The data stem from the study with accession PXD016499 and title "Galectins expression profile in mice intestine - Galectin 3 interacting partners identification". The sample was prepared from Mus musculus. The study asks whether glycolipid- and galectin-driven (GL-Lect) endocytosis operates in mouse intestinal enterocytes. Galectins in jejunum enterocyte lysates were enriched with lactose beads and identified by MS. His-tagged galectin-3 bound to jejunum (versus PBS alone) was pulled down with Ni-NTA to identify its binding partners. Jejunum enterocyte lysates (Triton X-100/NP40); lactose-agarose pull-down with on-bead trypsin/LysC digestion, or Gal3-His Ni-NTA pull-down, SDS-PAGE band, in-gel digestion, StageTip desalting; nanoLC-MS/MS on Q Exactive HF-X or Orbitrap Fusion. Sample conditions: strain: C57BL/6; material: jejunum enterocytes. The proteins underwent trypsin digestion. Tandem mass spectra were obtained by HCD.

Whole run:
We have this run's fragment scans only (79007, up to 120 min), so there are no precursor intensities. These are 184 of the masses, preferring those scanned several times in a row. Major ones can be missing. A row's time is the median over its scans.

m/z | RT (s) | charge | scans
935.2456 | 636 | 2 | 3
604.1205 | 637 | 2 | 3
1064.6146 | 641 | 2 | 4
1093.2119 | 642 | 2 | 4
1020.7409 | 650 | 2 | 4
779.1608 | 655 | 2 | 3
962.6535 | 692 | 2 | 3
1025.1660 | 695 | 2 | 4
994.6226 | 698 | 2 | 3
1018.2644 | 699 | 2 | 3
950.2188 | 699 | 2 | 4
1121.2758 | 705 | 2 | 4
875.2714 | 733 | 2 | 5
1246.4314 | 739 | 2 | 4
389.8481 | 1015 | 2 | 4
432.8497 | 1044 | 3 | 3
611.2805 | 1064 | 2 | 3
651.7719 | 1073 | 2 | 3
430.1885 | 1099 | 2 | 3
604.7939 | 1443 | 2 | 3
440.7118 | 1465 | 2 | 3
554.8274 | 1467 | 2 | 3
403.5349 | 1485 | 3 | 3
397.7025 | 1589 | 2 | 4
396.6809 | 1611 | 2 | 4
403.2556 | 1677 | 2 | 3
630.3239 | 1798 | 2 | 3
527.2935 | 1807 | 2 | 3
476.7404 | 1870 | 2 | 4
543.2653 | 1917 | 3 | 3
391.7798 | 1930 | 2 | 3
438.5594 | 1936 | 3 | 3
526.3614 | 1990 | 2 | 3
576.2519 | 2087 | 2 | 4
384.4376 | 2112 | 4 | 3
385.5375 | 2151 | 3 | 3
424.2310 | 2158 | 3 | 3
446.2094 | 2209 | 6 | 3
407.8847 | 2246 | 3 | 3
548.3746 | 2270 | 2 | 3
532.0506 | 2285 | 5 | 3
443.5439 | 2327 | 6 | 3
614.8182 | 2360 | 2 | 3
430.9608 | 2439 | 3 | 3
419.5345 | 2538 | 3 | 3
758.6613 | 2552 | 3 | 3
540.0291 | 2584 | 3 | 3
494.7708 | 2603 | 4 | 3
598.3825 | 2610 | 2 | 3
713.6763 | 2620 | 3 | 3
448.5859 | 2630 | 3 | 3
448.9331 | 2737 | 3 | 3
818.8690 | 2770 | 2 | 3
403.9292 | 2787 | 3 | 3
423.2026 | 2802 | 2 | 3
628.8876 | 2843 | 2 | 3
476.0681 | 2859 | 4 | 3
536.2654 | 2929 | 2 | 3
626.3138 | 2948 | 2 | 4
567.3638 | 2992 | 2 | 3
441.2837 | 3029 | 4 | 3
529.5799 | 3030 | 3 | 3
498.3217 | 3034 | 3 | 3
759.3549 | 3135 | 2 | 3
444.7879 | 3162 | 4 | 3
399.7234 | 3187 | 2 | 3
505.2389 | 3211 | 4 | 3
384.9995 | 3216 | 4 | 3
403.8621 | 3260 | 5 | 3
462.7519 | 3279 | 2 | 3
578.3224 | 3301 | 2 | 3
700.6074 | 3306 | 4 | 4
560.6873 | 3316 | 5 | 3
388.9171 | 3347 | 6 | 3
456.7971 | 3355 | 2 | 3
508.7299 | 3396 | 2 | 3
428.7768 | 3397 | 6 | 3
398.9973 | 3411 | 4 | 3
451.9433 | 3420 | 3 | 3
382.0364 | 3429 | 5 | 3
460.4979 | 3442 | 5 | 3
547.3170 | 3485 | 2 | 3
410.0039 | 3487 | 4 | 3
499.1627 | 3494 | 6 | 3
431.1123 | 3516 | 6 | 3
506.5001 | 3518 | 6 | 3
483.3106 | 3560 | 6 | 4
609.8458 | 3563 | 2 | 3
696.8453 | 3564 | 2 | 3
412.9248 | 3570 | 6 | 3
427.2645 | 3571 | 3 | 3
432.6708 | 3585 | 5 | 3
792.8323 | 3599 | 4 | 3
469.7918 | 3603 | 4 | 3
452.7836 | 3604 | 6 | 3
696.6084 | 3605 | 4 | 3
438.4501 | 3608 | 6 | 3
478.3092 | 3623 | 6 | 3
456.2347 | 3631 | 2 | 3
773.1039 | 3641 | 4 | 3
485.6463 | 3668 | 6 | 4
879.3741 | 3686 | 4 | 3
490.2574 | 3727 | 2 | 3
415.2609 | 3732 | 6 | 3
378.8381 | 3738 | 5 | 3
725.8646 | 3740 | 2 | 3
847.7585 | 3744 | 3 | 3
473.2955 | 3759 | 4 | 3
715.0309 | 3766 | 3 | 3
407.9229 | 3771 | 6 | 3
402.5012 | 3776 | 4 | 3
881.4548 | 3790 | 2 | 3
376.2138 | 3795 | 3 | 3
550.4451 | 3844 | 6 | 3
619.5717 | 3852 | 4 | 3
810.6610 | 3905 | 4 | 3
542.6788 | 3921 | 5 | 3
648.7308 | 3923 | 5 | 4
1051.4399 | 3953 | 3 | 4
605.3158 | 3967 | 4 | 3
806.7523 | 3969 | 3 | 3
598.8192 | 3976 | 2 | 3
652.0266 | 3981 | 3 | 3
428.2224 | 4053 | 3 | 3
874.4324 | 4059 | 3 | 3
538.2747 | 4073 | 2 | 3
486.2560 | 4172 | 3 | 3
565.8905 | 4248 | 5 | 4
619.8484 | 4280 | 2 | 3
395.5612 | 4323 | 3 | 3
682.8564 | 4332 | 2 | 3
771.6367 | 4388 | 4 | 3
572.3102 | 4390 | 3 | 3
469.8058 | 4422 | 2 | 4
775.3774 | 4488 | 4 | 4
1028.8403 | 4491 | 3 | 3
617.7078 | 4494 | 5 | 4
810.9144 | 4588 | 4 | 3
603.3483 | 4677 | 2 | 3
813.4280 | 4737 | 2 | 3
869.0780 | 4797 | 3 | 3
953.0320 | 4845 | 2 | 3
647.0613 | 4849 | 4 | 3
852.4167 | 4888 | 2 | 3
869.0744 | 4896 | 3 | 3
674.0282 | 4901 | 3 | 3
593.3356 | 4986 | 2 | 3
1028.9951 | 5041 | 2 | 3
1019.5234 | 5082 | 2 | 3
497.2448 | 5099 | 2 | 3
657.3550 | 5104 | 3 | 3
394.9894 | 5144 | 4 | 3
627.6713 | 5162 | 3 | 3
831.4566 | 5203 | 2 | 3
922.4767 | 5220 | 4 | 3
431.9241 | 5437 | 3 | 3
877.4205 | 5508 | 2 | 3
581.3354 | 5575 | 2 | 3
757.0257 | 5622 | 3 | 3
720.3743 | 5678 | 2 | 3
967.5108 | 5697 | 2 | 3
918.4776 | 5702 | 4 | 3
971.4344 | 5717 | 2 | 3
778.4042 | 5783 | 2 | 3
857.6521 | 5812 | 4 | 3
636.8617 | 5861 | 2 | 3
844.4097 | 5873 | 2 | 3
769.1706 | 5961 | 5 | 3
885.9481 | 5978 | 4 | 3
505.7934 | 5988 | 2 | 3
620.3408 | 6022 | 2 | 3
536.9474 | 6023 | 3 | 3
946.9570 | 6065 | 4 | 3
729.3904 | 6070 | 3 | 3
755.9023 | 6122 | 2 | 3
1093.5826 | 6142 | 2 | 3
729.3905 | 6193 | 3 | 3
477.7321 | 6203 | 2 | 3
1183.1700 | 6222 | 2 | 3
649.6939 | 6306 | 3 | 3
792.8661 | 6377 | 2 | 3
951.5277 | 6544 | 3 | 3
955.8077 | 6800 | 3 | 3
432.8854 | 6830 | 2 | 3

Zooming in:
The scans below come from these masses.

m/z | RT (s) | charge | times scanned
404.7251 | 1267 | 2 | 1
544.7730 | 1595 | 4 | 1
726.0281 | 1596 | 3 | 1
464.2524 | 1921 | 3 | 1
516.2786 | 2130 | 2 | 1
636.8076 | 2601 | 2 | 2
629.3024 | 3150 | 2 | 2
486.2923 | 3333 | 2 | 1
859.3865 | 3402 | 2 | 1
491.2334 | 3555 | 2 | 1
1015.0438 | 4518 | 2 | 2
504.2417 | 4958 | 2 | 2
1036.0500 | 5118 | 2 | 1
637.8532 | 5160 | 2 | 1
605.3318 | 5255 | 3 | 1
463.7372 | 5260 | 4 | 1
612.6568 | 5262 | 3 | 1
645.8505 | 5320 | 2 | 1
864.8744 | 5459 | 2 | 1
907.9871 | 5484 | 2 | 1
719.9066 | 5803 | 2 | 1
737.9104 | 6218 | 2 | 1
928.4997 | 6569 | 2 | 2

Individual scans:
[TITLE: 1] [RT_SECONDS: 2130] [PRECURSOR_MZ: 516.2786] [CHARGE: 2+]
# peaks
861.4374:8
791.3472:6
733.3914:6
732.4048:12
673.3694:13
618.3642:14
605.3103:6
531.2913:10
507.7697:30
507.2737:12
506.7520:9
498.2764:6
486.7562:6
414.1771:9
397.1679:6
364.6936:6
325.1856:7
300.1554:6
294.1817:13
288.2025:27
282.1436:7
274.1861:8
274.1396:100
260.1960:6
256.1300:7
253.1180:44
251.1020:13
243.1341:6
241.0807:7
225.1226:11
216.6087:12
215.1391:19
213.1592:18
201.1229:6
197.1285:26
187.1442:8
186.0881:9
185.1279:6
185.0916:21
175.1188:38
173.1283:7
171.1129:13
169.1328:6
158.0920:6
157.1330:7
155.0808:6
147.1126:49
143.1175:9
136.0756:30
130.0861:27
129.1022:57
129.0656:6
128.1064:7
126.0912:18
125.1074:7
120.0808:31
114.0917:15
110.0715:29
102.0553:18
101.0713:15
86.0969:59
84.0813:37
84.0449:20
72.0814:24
Interpretation: (ac)-KENPVQFK (90%)
What each peak is: [(72.0814, "imm V"), (84.0449, "imm E-H2O"), (84.0813, "imm K-NH3"), (101.0713, "imm Q"), (102.0553, "imm E"), (120.0808, "imm F"), (129.1022, "y1-H2O+"), (130.0861, "y1-NH3+"), (143.1175, "a1+"), (147.1126, "y1+"), (171.1129, "b1+"), (256.1300, "b4++"), (282.1436, "b2-H2O+"), (294.1817, "y2+"), (300.1554, "b2+"), (325.1856, "internal PVQ"), (397.1679, "b3-NH3+"), (507.2737, "precursor-H2O++"), (507.7697, "precursor-NH3++"), (618.3642, "y5+"), (732.4048, "y6+")]

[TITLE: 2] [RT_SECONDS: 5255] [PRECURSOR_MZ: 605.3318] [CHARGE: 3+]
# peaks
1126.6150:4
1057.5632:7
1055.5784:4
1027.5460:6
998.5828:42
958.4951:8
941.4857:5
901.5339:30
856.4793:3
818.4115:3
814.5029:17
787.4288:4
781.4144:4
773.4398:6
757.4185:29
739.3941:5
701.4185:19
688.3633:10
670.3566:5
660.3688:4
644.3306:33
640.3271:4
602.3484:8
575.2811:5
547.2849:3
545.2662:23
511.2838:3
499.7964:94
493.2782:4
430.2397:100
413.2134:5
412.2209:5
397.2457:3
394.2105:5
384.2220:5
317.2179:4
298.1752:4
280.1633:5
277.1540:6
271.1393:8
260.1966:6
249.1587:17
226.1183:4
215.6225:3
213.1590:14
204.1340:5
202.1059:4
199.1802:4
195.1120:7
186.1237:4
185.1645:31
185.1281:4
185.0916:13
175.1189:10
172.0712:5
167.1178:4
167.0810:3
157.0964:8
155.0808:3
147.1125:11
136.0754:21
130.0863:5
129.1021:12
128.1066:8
Interpretation: LYSGPGIVGNVLVDPSAR (99%)
What each peak is: [(129.1021, "internal VG-CO"), (136.0754, "imm Y"), (155.0808, "internal GP"), (157.0964, "internal VG"), (167.0810, "internal PS-H2O"), (172.0712, "internal GN"), (175.1189, "y1+"), (185.0916, "internal PS"), (215.6225, "y4++"), (249.1587, "a2+"), (271.1393, "internal VGN"), (277.1540, "b2+"), (384.2220, "internal IVGN"), (413.2134, "y4-NH3+"), (430.2397, "y4+"), (545.2662, "y5+"), (547.2849, "a6+"), (575.2811, "b6+"), (644.3306, "y6+"), (660.3688, "a7+"), (670.3566, "b7-H2O+"), (688.3633, "b7+"), (757.4185, "y7+"), (787.4288, "b8+"), (856.4793, "y8+"), (958.4951, "b10+"), (1027.5460, "y10+"), (1057.5632, "b11+"), (1126.6150, "y11+")]
Likely co-fragmented peptide: VLPSIVNEVLK (2+, m/z 605.87): y1+ 147.1125, b2+ 213.1590, y2+ 260.1966, b4+ 397.2457, y5+ 602.3484, y6+ 701.4185, y7+ 814.5029, y8+ 901.5339, y9+ 998.5828

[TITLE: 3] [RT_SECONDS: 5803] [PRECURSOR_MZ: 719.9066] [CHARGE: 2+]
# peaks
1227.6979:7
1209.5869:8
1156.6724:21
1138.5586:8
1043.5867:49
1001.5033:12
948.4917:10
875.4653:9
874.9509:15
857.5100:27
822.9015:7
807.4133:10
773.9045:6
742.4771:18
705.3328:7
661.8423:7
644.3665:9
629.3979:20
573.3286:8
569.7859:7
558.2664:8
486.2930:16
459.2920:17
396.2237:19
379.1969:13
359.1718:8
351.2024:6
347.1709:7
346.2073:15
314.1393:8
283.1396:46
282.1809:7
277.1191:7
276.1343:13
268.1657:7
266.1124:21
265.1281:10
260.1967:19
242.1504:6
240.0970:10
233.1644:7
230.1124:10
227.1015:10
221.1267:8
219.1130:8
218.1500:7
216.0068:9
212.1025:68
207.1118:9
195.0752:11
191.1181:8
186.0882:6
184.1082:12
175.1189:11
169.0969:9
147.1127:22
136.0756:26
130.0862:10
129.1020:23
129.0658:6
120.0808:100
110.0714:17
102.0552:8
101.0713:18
Interpretation: NPALWDLGIIQAK (99%)
What each peak is: [(101.0713, "imm Q"), (129.1020, "y1-H2O+"), (130.0862, "y1-NH3+"), (147.1127, "y1+"), (169.0969, "internal PA"), (184.1082, "a2+"), (195.0752, "b2-NH3+"), (212.1025, "b2+"), (218.1500, "y2+"), (242.1504, "internal IQ"), (265.1281, "b3-H2O+"), (266.1124, "b3-NH3+"), (282.1809, "internal PAL"), (283.1396, "b3+"), (346.2073, "y3+"), (379.1969, "b4-NH3+"), (396.2237, "b4+"), (459.2920, "y4+"), (629.3979, "y6+"), (742.4771, "y7+"), (857.5100, "y8+"), (1043.5867, "y9+"), (1156.6724, "y10+"), (1227.6979, "y11+")]
Likely co-fragmented peptide: AGTFQAFEQFGQQLLAHGHYASPEIK (4+, m/z 719.61): b2+ 129.0658, b3+ 230.1124, y2+ 260.1967, y4+ 486.2930, y9+ 1001.5033, y10+ 1138.5586

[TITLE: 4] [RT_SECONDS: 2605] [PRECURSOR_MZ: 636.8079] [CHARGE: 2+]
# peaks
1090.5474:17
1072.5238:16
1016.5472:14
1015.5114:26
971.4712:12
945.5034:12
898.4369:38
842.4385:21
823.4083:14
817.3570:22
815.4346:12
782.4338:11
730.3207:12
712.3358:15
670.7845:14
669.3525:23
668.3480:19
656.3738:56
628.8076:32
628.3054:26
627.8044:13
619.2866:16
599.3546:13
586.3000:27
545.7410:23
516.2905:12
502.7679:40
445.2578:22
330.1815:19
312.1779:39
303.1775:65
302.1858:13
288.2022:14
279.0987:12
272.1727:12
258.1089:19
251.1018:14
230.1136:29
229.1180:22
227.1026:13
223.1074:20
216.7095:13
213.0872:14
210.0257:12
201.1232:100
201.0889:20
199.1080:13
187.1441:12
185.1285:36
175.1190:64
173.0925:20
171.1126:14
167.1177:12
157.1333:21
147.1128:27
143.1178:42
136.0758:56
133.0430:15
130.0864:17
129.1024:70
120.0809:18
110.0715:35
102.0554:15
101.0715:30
Interpretation: AETEE(cam)GPDVLR (70%); or something else (30%)
What each peak is: [(102.0554, "imm E"), (173.0925, "a2+"), (175.1190, "y1+"), (201.0889, "b2+"), (288.2022, "y2+"), (599.3546, "y5+"), (627.8044, "precursor-H2O++"), (628.3054, "precursor-NH3++"), (628.8076, "precursor-NH3++ iso1"), (656.3738, "y6+"), (842.4385, "y7+"), (971.4712, "y8+"), (1072.5238, "y9+")]

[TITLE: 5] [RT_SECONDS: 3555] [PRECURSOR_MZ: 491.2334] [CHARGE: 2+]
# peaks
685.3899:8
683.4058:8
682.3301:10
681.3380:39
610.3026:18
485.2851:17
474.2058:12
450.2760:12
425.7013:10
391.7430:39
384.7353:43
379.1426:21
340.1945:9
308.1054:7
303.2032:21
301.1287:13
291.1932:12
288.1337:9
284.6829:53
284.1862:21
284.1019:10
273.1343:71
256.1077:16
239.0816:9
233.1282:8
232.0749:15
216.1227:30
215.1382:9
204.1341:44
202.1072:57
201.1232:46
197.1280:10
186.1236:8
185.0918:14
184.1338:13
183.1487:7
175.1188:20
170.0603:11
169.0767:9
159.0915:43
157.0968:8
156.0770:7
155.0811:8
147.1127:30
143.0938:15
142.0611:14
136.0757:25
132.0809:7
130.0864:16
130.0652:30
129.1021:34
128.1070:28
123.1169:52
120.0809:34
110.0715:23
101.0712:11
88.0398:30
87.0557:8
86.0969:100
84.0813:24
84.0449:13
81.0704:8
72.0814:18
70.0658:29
Interpretation: NWAC(cam)FVGK (99%)
What each peak is: [(72.0814, "imm V"), (84.0813, "imm K-NH3"), (87.0557, "a1+"), (120.0809, "imm F"), (129.1021, "y1-H2O+"), (130.0864, "y1-NH3+"), (147.1127, "y1+"), (159.0915, "imm W"), (186.1236, "y2-H2O+"), (204.1341, "y2+"), (273.1343, "a2+"), (284.1019, "b2-NH3+"), (301.1287, "b2+"), (303.2032, "y3+"), (379.1426, "internal AC(cam)F"), (425.7013, "y7-NH3++"), (450.2760, "y4+"), (610.3026, "y5+"), (681.3380, "y6+")]

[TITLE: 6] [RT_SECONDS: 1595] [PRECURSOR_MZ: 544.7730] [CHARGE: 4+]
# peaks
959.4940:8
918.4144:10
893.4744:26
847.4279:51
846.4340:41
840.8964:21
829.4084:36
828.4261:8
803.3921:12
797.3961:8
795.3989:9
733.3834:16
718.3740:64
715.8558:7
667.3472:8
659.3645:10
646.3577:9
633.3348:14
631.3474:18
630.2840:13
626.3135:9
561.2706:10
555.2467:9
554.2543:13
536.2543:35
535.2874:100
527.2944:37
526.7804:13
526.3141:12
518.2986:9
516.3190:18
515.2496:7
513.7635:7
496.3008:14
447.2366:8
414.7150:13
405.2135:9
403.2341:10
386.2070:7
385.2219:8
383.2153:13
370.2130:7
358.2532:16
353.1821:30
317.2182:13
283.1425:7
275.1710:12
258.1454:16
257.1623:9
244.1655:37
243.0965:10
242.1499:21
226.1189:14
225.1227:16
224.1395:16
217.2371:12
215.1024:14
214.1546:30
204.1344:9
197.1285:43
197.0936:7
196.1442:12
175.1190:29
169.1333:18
Interpretation: GNKPVSYEEAHAPHYIAHR (90%)
What each peak is: [(175.1190, "y1+"), (283.1425, "b3-NH3+"), (383.2153, "y3+"), (447.2366, "y7++"), (496.3008, "y4+"), (626.3135, "y16+++"), (659.3645, "y5+"), (715.8558, "y12++"), (797.3961, "y13++"), (840.8964, "b15++"), (893.4744, "y7+")]
Likely co-fragmented peptide: QLQSDLQQK (2+, m/z 544.29): b2+ 242.1499, y2+ 275.1710, b3+ 370.2130, y3+ 403.2341, y4+ 516.3190, y5+ 631.3474, y6+ 718.3740, y7+ 846.4340

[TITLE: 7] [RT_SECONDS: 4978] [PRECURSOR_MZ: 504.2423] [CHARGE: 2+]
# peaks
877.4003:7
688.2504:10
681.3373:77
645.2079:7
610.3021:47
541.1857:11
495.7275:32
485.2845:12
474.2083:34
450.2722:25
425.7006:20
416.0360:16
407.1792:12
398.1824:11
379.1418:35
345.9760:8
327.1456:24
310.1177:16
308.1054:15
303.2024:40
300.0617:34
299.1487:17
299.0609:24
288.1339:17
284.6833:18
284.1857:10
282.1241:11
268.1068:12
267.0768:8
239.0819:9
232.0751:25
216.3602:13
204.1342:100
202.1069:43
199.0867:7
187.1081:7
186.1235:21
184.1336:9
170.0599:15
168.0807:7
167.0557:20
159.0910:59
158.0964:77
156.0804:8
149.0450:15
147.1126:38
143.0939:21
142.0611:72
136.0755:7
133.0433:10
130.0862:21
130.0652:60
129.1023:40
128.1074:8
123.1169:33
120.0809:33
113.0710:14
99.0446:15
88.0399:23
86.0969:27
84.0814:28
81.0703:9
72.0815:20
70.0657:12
Against scan 5, the neutral mass is about 26.02 Da heavier. The peaks in common include scan 5's y1+, y2+, y3+, y4+, y5+ and y6+. Shifted by that mass: that scan's b2+ to 327.1456.
Interpretation: (+26)-NWAC(cam)FVGK (70%); or something else (30%)
What each peak is: [(72.0815, "imm V"), (84.0814, "imm K-NH3"), (113.0710, "a1+"), (120.0809, "imm F"), (129.1023, "y1-H2O+"), (130.0862, "y1-NH3+"), (133.0433, "imm C(cam)"), (147.1126, "y1+"), (159.0910, "imm W"), (186.1235, "y2-H2O+"), (187.1081, "y2-NH3+"), (204.1342, "y2+"), (232.0751, "internal AC(cam)"), (299.1487, "a2+"), (303.2024, "y3+"), (308.1054, "internal C(cam)F"), (310.1177, "b2-NH3+"), (327.1456, "b2+"), (379.1418, "internal AC(cam)F"), (398.1824, "b3+"), (425.7006, "y7-NH3++"), (450.2722, "y4+"), (495.7275, "precursor-NH3++"), (541.1857, "b4-NH3+"), (610.3021, "y5+"), (681.3373, "y6+"), (688.2504, "b5-NH3+")]

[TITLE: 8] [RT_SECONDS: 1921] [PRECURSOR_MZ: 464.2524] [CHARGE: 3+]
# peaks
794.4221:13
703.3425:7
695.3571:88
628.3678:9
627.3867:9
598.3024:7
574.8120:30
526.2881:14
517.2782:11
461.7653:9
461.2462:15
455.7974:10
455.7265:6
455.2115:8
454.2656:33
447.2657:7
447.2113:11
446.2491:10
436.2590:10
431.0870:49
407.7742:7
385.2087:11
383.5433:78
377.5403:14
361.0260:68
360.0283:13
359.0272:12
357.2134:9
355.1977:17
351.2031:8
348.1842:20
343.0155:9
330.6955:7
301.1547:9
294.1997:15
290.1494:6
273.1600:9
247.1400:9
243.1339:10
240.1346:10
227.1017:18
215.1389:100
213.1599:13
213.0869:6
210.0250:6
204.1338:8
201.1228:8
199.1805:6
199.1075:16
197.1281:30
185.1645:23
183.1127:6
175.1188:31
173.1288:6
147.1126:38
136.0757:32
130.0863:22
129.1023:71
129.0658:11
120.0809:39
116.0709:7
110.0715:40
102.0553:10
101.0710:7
Interpretation: EIPEKVPHSQAR (99%)
What each peak is: [(101.0710, "imm Q"), (102.0553, "a1+"), (110.0715, "imm H"), (175.1188, "y1+"), (215.1389, "a2+"), (243.1339, "b2+"), (348.1842, "y6++"), (355.1977, "internal PEK"), (357.2134, "internal EKV"), (383.5433, "y10+++"), (454.2656, "internal PEKV"), (461.2462, "y4+"), (461.7653, "y8++"), (517.2782, "y9-H2O++"), (526.2881, "y9++"), (574.8120, "y10++"), (598.3024, "y5+"), (695.3571, "y6+"), (794.4221, "y7+")]

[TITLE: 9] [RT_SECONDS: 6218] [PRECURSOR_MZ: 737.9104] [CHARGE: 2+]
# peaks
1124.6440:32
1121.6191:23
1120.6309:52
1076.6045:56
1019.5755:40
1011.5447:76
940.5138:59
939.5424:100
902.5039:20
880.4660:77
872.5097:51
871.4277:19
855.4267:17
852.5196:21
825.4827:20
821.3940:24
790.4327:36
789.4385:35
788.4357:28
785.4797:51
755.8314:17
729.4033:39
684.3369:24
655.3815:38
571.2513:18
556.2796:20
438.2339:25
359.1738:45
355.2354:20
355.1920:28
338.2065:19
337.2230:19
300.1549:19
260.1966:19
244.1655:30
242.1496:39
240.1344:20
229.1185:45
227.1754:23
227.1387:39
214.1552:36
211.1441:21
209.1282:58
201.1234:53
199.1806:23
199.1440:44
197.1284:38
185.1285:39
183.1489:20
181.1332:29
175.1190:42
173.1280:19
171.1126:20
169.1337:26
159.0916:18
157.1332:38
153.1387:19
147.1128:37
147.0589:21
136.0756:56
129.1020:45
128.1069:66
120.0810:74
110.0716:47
Interpretation: (ac)-LAQTFSPSIDILK (75%); or something else (25%)
What each peak is: [(120.0810, "imm F"), (128.1069, "a1+"), (129.1020, "y1-H2O+"), (147.1128, "y1+"), (199.1440, "a2+"), (209.1282, "b2-H2O+"), (227.1387, "b2+"), (260.1966, "y2+"), (438.2339, "b4-H2O+"), (729.4033, "precursor-NH3++"), (785.4797, "y7+"), (872.5097, "y8+"), (1019.5755, "y9+"), (1120.6309, "y10+")]

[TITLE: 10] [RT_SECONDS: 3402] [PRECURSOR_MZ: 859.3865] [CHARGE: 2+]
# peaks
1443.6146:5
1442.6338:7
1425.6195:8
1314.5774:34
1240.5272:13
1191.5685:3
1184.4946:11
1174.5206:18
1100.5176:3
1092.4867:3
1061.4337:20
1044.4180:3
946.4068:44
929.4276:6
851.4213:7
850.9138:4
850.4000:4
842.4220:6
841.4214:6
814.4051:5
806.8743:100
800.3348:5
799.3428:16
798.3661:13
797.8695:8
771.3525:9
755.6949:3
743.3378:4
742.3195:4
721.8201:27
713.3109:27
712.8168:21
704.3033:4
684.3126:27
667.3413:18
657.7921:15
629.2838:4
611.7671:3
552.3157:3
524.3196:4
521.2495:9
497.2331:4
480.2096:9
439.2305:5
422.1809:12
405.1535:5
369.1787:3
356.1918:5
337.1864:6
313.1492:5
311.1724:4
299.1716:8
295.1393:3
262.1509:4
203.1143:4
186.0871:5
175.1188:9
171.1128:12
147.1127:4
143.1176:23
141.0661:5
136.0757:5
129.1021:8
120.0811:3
Interpretation: none found

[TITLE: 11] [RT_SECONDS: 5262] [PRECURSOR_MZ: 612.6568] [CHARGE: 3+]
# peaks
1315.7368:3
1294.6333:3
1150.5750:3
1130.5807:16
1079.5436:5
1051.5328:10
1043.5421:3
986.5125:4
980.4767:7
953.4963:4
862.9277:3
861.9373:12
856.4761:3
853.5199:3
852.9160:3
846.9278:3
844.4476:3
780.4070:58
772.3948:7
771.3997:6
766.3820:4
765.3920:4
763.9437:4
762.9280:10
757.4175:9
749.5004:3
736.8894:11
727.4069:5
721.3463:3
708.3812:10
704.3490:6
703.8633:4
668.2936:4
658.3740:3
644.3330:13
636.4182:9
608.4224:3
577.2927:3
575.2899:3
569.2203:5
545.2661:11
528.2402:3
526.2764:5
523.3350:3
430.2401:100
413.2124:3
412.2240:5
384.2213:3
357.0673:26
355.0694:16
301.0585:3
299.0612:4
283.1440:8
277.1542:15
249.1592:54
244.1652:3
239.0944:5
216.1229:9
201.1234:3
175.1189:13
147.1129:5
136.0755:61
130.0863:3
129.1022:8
Interpretation: no confident match

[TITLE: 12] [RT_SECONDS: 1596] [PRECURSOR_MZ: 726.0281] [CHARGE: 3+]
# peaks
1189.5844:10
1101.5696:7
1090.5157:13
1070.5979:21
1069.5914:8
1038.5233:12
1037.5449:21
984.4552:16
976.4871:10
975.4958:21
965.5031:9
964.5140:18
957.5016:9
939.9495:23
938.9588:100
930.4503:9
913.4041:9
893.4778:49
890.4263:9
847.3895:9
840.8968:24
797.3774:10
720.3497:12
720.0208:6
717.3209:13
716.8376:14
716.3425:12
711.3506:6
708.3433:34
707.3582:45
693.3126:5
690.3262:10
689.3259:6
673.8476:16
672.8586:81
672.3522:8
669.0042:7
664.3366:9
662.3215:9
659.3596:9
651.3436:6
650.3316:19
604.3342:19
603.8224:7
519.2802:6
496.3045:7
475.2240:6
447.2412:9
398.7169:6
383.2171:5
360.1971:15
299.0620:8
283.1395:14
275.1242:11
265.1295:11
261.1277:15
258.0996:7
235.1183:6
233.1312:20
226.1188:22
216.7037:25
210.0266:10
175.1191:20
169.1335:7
Same neutral mass as scan 6, at another charge and at about the same time. Recurring here: that scan's b15++, y1+, y3+, y4+, y5+, y7+, y7++ and y13++.
Interpretation: GNKPVSYEEAHAPHYIAHR (99%)
What each peak is: [(175.1191, "y1+"), (283.1395, "b3-NH3+"), (383.2171, "y3+"), (398.7169, "y6++"), (447.2412, "y7++"), (496.3045, "y4+"), (659.3596, "y5+"), (669.0042, "y17+++"), (720.0208, "precursor-H2O+++"), (720.3497, "precursor-NH3+++"), (797.3774, "y13++"), (840.8968, "b15++"), (890.4263, "y15++"), (893.4778, "y7+"), (930.4503, "y16-NH3++"), (938.9588, "y16++"), (964.5140, "y8+"), (1101.5696, "y9+")]

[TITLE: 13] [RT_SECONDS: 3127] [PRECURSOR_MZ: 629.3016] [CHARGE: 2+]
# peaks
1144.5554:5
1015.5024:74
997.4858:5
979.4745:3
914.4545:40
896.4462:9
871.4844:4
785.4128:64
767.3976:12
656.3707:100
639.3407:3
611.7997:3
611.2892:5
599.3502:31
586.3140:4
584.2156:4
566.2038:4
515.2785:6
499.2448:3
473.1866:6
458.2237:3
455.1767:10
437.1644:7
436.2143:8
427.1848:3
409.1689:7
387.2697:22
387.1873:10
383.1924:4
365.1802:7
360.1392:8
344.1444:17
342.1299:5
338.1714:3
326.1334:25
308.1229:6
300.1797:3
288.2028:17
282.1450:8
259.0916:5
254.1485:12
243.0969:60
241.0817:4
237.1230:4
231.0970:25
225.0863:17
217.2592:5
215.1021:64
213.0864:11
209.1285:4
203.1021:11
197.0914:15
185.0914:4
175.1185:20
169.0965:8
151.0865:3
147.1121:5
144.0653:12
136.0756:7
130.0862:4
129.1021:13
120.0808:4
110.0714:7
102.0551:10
Interpretation: (ac)-AETEEGPDVLR (80%); or something else (20%)
What each peak is: [(102.0551, "imm E"), (175.1185, "y1+"), (185.0914, "internal PD-CO"), (203.1021, "internal ET-CO"), (213.0864, "internal PD"), (215.1021, "a2+"), (225.0863, "b2-H2O+"), (231.0970, "internal ET"), (241.0817, "internal EE-H2O"), (243.0969, "b2+"), (259.0916, "internal EE"), (288.2028, "y2+"), (300.1797, "y5++"), (326.1334, "b3-H2O+"), (342.1299, "internal ETE-H2O"), (344.1444, "b3+"), (360.1392, "internal ETE"), (387.2697, "y3+"), (455.1767, "b4-H2O+"), (473.1866, "b4+"), (499.2448, "y9-H2O++"), (584.2156, "b5-H2O+"), (599.3502, "y5+"), (639.3407, "y6-NH3+"), (656.3707, "y6+"), (767.3976, "y7-H2O+"), (785.4128, "y7+"), (896.4462, "y8-H2O+"), (914.4545, "y8+"), (997.4858, "y9-H2O+"), (1015.5024, "y9+"), (1144.5554, "y10+")]

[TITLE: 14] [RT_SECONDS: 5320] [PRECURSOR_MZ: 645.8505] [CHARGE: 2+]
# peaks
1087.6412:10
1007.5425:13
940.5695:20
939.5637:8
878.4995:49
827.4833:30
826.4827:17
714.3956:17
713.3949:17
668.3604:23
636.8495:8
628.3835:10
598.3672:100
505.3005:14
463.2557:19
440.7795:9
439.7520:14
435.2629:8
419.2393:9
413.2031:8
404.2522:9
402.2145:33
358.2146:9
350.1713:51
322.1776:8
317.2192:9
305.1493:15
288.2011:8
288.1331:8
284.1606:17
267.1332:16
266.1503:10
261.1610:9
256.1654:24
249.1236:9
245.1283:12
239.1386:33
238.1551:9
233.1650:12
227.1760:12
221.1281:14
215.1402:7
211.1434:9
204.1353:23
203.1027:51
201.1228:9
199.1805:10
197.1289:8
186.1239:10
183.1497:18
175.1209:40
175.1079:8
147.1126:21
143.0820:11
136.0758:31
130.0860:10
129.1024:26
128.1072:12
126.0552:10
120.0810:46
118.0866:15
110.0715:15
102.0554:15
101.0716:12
Interpretation: (ac)-QLEPIYTSLGK (70%); or something else (30%)
What each peak is: [(101.0716, "imm Q"), (102.0554, "imm E"), (129.1024, "y1-H2O+"), (130.0860, "y1-NH3+"), (136.0758, "imm Y"), (143.0820, "a1+"), (147.1126, "y1+"), (186.1239, "y2-H2O+"), (204.1353, "y2+"), (256.1654, "a2+"), (266.1503, "b2-H2O+"), (267.1332, "b2-NH3+"), (284.1606, "b2+"), (317.2192, "y3+"), (404.2522, "y4+"), (413.2031, "b3+"), (439.7520, "y8++"), (505.3005, "y5+"), (636.8495, "precursor-H2O++"), (668.3604, "y6+"), (878.4995, "y8+"), (1007.5425, "y9+")]

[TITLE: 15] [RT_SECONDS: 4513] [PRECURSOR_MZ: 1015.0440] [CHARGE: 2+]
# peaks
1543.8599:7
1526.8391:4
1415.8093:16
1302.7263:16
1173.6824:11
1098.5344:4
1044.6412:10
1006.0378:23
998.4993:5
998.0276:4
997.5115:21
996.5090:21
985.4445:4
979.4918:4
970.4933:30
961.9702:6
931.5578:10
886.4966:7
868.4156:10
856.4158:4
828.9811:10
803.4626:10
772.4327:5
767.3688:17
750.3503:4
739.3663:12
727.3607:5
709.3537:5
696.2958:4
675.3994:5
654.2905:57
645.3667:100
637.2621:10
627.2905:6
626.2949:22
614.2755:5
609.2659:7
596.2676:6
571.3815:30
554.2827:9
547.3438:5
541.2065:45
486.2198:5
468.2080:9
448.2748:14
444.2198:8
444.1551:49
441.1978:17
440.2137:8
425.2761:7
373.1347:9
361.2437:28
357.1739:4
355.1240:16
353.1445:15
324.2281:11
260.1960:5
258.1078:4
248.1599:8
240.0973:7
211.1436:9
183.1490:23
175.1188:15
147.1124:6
Interpretation: EQDLQLEELKQQVSTLK (99%)
What each peak is: [(147.1124, "y1+"), (240.0973, "b2-H2O+"), (258.1078, "b2+"), (260.1960, "y2+"), (355.1240, "b3-H2O+"), (357.1739, "internal QDL"), (361.2437, "y3+"), (373.1347, "b3+"), (448.2748, "y4+"), (468.2080, "b4-H2O+"), (486.2198, "b4+"), (547.3438, "y5+"), (596.2676, "b5-H2O+"), (614.2755, "b5+"), (675.3994, "y6+"), (709.3537, "b6-H2O+"), (727.3607, "b6+"), (772.4327, "y13++"), (803.4626, "y7+"), (828.9811, "y14++"), (886.4966, "y15++"), (931.5578, "y8+"), (985.4445, "b8+"), (1006.0378, "precursor-H2O++"), (1044.6412, "y9+"), (1098.5344, "b9+"), (1173.6824, "y10+"), (1302.7263, "y11+"), (1415.8093, "y12+"), (1526.8391, "y13-NH3+"), (1543.8599, "y13+")]

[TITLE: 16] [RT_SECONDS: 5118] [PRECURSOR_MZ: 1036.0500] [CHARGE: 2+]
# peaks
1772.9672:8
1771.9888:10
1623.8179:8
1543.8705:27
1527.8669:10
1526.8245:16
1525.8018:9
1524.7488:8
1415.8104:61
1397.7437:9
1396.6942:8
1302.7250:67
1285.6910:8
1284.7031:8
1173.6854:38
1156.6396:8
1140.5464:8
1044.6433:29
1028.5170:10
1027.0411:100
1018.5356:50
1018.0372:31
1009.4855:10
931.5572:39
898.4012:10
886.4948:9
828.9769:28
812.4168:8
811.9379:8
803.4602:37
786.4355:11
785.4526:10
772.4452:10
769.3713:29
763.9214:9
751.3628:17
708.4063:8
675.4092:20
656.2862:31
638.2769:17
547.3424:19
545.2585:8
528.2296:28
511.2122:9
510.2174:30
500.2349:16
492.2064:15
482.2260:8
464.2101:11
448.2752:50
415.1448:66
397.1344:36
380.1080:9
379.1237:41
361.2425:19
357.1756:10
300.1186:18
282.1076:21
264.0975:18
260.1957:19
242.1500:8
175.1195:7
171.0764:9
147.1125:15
Interpretation: (ac)-EQDLQLEELKQQVSTLK (40%); or something else (60%)
What each peak is: [(147.1125, "y1+"), (242.1500, "internal LQ"), (260.1957, "y2+"), (282.1076, "b2-H2O+"), (300.1186, "b2+"), (357.1756, "internal QDL"), (361.2425, "y3+"), (397.1344, "b3-H2O+"), (415.1448, "b3+"), (448.2752, "y4+"), (500.2349, "a4+"), (510.2174, "b4-H2O+"), (528.2296, "b4+"), (547.3424, "y5+"), (638.2769, "b5-H2O+"), (656.2862, "b5+"), (675.4092, "y6+"), (708.4063, "y12++"), (751.3628, "b6-H2O+"), (763.9214, "y13-NH3++"), (769.3713, "b6+"), (772.4452, "y13++"), (785.4526, "y7-H2O+"), (786.4355, "y7-NH3+"), (803.4602, "y7+"), (812.4168, "b13++"), (828.9769, "y14++"), (886.4948, "y15++"), (898.4012, "b7+"), (931.5572, "y8+"), (1027.0411, "precursor-H2O++"), (1044.6433, "y9+"), (1140.5464, "b9+"), (1156.6396, "y10-NH3+"), (1173.6854, "y10+"), (1284.7031, "y11-H2O+"), (1285.6910, "y11-NH3+"), (1302.7250, "y11+"), (1396.6942, "b11+"), (1415.8104, "y12+"), (1524.7488, "b12+"), (1526.8245, "y13-NH3+"), (1543.8705, "y13+"), (1623.8179, "b13+"), (1771.9888, "y15+")]

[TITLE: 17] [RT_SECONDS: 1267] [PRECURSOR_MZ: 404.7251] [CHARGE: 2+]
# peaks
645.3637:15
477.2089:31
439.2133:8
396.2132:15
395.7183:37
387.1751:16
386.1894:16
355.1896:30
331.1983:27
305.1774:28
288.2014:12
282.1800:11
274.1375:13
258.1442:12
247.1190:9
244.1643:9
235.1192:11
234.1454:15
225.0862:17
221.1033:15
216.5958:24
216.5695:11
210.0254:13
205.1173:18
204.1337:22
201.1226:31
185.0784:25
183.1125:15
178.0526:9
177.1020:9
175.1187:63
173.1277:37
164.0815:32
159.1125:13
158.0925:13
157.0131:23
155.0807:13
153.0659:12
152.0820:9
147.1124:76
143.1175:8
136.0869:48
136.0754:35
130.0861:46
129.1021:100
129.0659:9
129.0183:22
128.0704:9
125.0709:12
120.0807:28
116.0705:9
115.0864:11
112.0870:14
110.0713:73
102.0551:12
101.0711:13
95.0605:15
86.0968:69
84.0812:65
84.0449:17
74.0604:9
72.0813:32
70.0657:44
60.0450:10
Interpretation: unidentified

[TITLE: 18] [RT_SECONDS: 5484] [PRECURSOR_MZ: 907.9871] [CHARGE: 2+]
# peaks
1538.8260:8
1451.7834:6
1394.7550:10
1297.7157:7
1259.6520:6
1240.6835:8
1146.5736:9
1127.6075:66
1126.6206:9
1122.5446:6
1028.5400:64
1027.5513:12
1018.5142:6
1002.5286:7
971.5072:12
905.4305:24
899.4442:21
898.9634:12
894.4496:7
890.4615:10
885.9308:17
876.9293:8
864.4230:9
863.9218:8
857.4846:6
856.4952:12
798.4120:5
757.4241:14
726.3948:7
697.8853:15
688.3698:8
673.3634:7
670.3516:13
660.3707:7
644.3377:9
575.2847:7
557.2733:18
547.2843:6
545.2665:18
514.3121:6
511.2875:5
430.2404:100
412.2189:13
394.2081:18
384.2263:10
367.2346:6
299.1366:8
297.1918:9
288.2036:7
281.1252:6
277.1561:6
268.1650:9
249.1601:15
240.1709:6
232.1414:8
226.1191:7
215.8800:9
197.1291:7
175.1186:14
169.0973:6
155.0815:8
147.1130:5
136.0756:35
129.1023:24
Relative to scan 2, the neutral mass is about 0.99 Da heavier. The peaks in common include that scan's b6+, b7+, y1+, y4+, y5+, y6+, y7+ and y8+. Moved by the same mass: that scan's y10+ to 1028.5400, y11+ to 1127.6075.
Interpretation: LYSGPGIVGN(deam)VLVDPSAR (98%)
What each peak is: [(136.0756, "imm Y"), (155.0815, "internal GP"), (175.1186, "y1+"), (249.1601, "a2+"), (268.1650, "internal PGI"), (277.1561, "b2+"), (299.1366, "internal SGPG"), (367.2346, "internal PGIV"), (430.2404, "y4+"), (545.2665, "y5+"), (547.2843, "a6+"), (557.2733, "b6-H2O+"), (575.2847, "b6+"), (644.3377, "y6+"), (660.3707, "a7+"), (670.3516, "b7-H2O+"), (688.3698, "b7+"), (697.8853, "y14++"), (726.3948, "y15++"), (757.4241, "y7+"), (856.4952, "y8+"), (898.9634, "precursor-H2O++"), (971.5072, "y9+"), (1028.5400, "y10+"), (1127.6075, "y11+"), (1240.6835, "y12+"), (1297.7157, "y13+"), (1394.7550, "y14+"), (1451.7834, "y15+"), (1538.8260, "y16+")]

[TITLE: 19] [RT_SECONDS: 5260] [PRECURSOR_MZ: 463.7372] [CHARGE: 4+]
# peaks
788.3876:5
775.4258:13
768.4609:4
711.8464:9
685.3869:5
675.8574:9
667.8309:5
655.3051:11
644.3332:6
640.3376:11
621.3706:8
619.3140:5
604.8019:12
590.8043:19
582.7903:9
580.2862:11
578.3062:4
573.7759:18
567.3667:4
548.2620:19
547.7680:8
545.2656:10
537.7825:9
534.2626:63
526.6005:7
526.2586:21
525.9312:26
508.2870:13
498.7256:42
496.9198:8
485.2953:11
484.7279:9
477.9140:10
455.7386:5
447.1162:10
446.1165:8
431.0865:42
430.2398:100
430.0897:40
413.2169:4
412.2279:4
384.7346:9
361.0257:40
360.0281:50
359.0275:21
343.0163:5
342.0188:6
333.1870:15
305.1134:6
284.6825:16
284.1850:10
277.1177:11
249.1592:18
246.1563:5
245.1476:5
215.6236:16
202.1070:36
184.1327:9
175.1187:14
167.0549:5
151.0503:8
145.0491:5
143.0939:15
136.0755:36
Interpretation: unassigned

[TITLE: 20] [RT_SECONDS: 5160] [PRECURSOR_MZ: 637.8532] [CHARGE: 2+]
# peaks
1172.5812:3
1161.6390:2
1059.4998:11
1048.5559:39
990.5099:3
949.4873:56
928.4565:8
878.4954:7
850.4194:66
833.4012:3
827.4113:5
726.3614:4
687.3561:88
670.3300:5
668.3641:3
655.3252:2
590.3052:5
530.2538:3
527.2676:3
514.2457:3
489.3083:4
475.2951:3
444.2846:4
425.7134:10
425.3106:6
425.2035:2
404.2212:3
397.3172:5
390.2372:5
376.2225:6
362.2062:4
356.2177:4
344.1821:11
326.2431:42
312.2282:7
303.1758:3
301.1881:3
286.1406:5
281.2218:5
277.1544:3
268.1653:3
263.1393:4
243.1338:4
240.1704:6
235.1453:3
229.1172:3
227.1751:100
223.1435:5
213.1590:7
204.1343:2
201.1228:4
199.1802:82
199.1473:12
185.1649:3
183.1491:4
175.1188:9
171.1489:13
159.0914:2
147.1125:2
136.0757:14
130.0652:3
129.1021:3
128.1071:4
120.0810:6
Interpretation: (+26)-QLEPIYTSLGK (25%); or something else (75%)
What each peak is: [(129.1021, "y1-H2O+"), (136.0757, "imm Y"), (147.1125, "y1+"), (204.1343, "y2+"), (240.1704, "a2+"), (268.1653, "b2+"), (668.3641, "y6+"), (878.4954, "y8+"), (990.5099, "y9-NH3+")]

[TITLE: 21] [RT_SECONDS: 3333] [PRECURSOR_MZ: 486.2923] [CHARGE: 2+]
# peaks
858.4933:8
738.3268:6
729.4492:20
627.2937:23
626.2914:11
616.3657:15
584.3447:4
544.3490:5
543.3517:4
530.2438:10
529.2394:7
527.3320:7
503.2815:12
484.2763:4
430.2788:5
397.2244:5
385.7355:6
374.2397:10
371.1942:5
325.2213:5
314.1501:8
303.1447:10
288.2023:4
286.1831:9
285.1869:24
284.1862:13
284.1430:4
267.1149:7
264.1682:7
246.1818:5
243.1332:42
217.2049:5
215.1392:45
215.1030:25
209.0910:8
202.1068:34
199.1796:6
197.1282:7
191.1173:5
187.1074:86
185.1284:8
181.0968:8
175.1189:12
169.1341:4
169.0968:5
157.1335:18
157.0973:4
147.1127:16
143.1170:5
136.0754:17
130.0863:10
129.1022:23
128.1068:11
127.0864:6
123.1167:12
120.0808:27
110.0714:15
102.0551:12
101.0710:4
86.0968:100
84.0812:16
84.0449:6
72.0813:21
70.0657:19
Interpretation: IEIIEGAVK (99%)
What each peak is: [(72.0813, "imm V"), (84.0449, "imm E-H2O"), (84.0812, "imm K-NH3"), (86.0968, "imm L/I"), (102.0551, "imm E"), (129.1022, "y1-H2O+"), (130.0863, "y1-NH3+"), (147.1127, "y1+"), (215.1392, "a2+"), (243.1332, "b2+"), (246.1818, "y2+"), (371.1942, "internal IEGA"), (374.2397, "y4+"), (503.2815, "y5+"), (616.3657, "y6+"), (729.4492, "y7+"), (858.4933, "y8+")]

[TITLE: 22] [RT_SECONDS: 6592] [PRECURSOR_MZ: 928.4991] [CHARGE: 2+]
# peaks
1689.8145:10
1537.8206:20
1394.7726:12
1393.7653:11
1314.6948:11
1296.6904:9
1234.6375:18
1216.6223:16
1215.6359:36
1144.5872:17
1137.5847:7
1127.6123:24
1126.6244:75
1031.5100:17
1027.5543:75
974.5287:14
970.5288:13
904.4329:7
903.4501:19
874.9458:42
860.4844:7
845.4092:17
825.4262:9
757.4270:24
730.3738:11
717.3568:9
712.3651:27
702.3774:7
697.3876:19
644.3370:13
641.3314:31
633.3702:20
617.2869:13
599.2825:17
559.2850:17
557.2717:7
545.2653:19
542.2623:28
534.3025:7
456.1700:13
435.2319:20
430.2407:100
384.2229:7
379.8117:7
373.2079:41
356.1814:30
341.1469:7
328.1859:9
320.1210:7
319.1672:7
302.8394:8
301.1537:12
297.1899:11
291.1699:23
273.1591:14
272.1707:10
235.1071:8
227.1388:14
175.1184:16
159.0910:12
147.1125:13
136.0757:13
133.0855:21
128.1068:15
Relative to scan 2, the neutral mass is about 42.01 Da heavier. The peaks in common include that scan's y1+, y4+, y5+, y6+, y7+, y10+ and y11+. Moved by the same mass: that scan's b2+ to 319.1672, b6+ to 617.2869, b7+ to 730.3738.
Interpretation: (ac)-LYSGPGIVGNVLVDPSAR (75%); or something else (25%)
What each peak is: [(128.1068, "a1+"), (136.0757, "imm Y"), (175.1184, "y1+"), (291.1699, "a2+"), (301.1537, "b2-H2O+"), (319.1672, "b2+"), (328.1859, "internal LVD"), (384.2229, "internal IVGN"), (430.2407, "y4+"), (542.2623, "b5-H2O+"), (545.2653, "y5+"), (599.2825, "b6-H2O+"), (617.2869, "b6+"), (644.3370, "y6+"), (697.3876, "y14++"), (702.3774, "a7+"), (712.3651, "b7-H2O+"), (730.3738, "b7+"), (757.4270, "y7+"), (970.5288, "y9+"), (1027.5543, "y10+"), (1126.6244, "y11+"), (1393.7653, "y14+"), (1394.7726, "y14+ iso1"), (1537.8206, "y16+")]

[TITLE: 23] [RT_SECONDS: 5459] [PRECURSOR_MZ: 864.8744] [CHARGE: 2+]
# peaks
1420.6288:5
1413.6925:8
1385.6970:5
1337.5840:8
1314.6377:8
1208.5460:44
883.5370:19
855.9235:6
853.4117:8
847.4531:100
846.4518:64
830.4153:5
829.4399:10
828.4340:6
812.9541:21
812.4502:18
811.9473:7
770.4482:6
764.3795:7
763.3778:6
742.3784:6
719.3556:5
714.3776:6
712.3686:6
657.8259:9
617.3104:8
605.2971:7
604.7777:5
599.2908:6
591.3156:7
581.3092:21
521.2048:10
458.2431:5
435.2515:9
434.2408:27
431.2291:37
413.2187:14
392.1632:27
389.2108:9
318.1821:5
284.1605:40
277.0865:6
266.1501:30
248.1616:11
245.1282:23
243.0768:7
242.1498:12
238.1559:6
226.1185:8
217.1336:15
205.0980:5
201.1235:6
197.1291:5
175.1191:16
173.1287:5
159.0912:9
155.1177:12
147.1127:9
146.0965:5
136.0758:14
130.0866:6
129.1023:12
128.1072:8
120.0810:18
Interpretation: (+26)-FAM(ox)EPEEFDSDTLR (35%); or something else (65%)
What each peak is: [(120.0810, "imm F"), (146.0965, "a1+"), (175.1191, "y1+"), (217.1336, "a2+"), (245.1282, "b2+"), (392.1632, "b3+"), (521.2048, "b4+"), (591.3156, "y5+"), (604.7777, "y10++"), (853.4117, "y7+"), (1208.5460, "y10+"), (1337.5840, "y11+"), (1420.6288, "y12-CH4SO+")]

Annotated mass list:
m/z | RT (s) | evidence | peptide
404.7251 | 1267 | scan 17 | no label
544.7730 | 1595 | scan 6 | GNKPVSYEEAHAPHYIAHR
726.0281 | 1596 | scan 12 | GNKPVSYEEAHAPHYIAHR
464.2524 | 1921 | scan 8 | EIPEKVPHSQAR
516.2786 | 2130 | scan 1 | (ac)-KENPVQFK
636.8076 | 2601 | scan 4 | AETEE(cam)GPDVLR (uncertain)
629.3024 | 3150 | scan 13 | (ac)-AETEEGPDVLR (uncertain)
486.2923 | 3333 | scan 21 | IEIIEGAVK
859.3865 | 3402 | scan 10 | no label
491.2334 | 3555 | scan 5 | NWAC(cam)FVGK
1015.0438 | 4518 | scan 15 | EQDLQLEELKQQVSTLK
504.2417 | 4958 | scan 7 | (+26)-NWAC(cam)FVGK (uncertain)
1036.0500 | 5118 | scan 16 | (ac)-EQDLQLEELKQQVSTLK (only a guess)
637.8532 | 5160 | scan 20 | (+26)-QLEPIYTSLGK (only a guess)
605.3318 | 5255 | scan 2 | LYSGPGIVGNVLVDPSAR
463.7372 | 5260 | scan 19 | no label
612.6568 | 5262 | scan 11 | no label
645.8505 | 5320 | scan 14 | (ac)-QLEPIYTSLGK (uncertain)
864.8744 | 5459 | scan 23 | (+26)-FAM(ox)EPEEFDSDTLR (only a guess)
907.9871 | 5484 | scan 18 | LYSGPGIVGN(deam)VLVDPSAR
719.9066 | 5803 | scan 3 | NPALWDLGIIQAK
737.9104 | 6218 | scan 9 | (ac)-LAQTFSPSIDILK (uncertain)
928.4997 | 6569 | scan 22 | (ac)-LYSGPGIVGNVLVDPSAR (uncertain)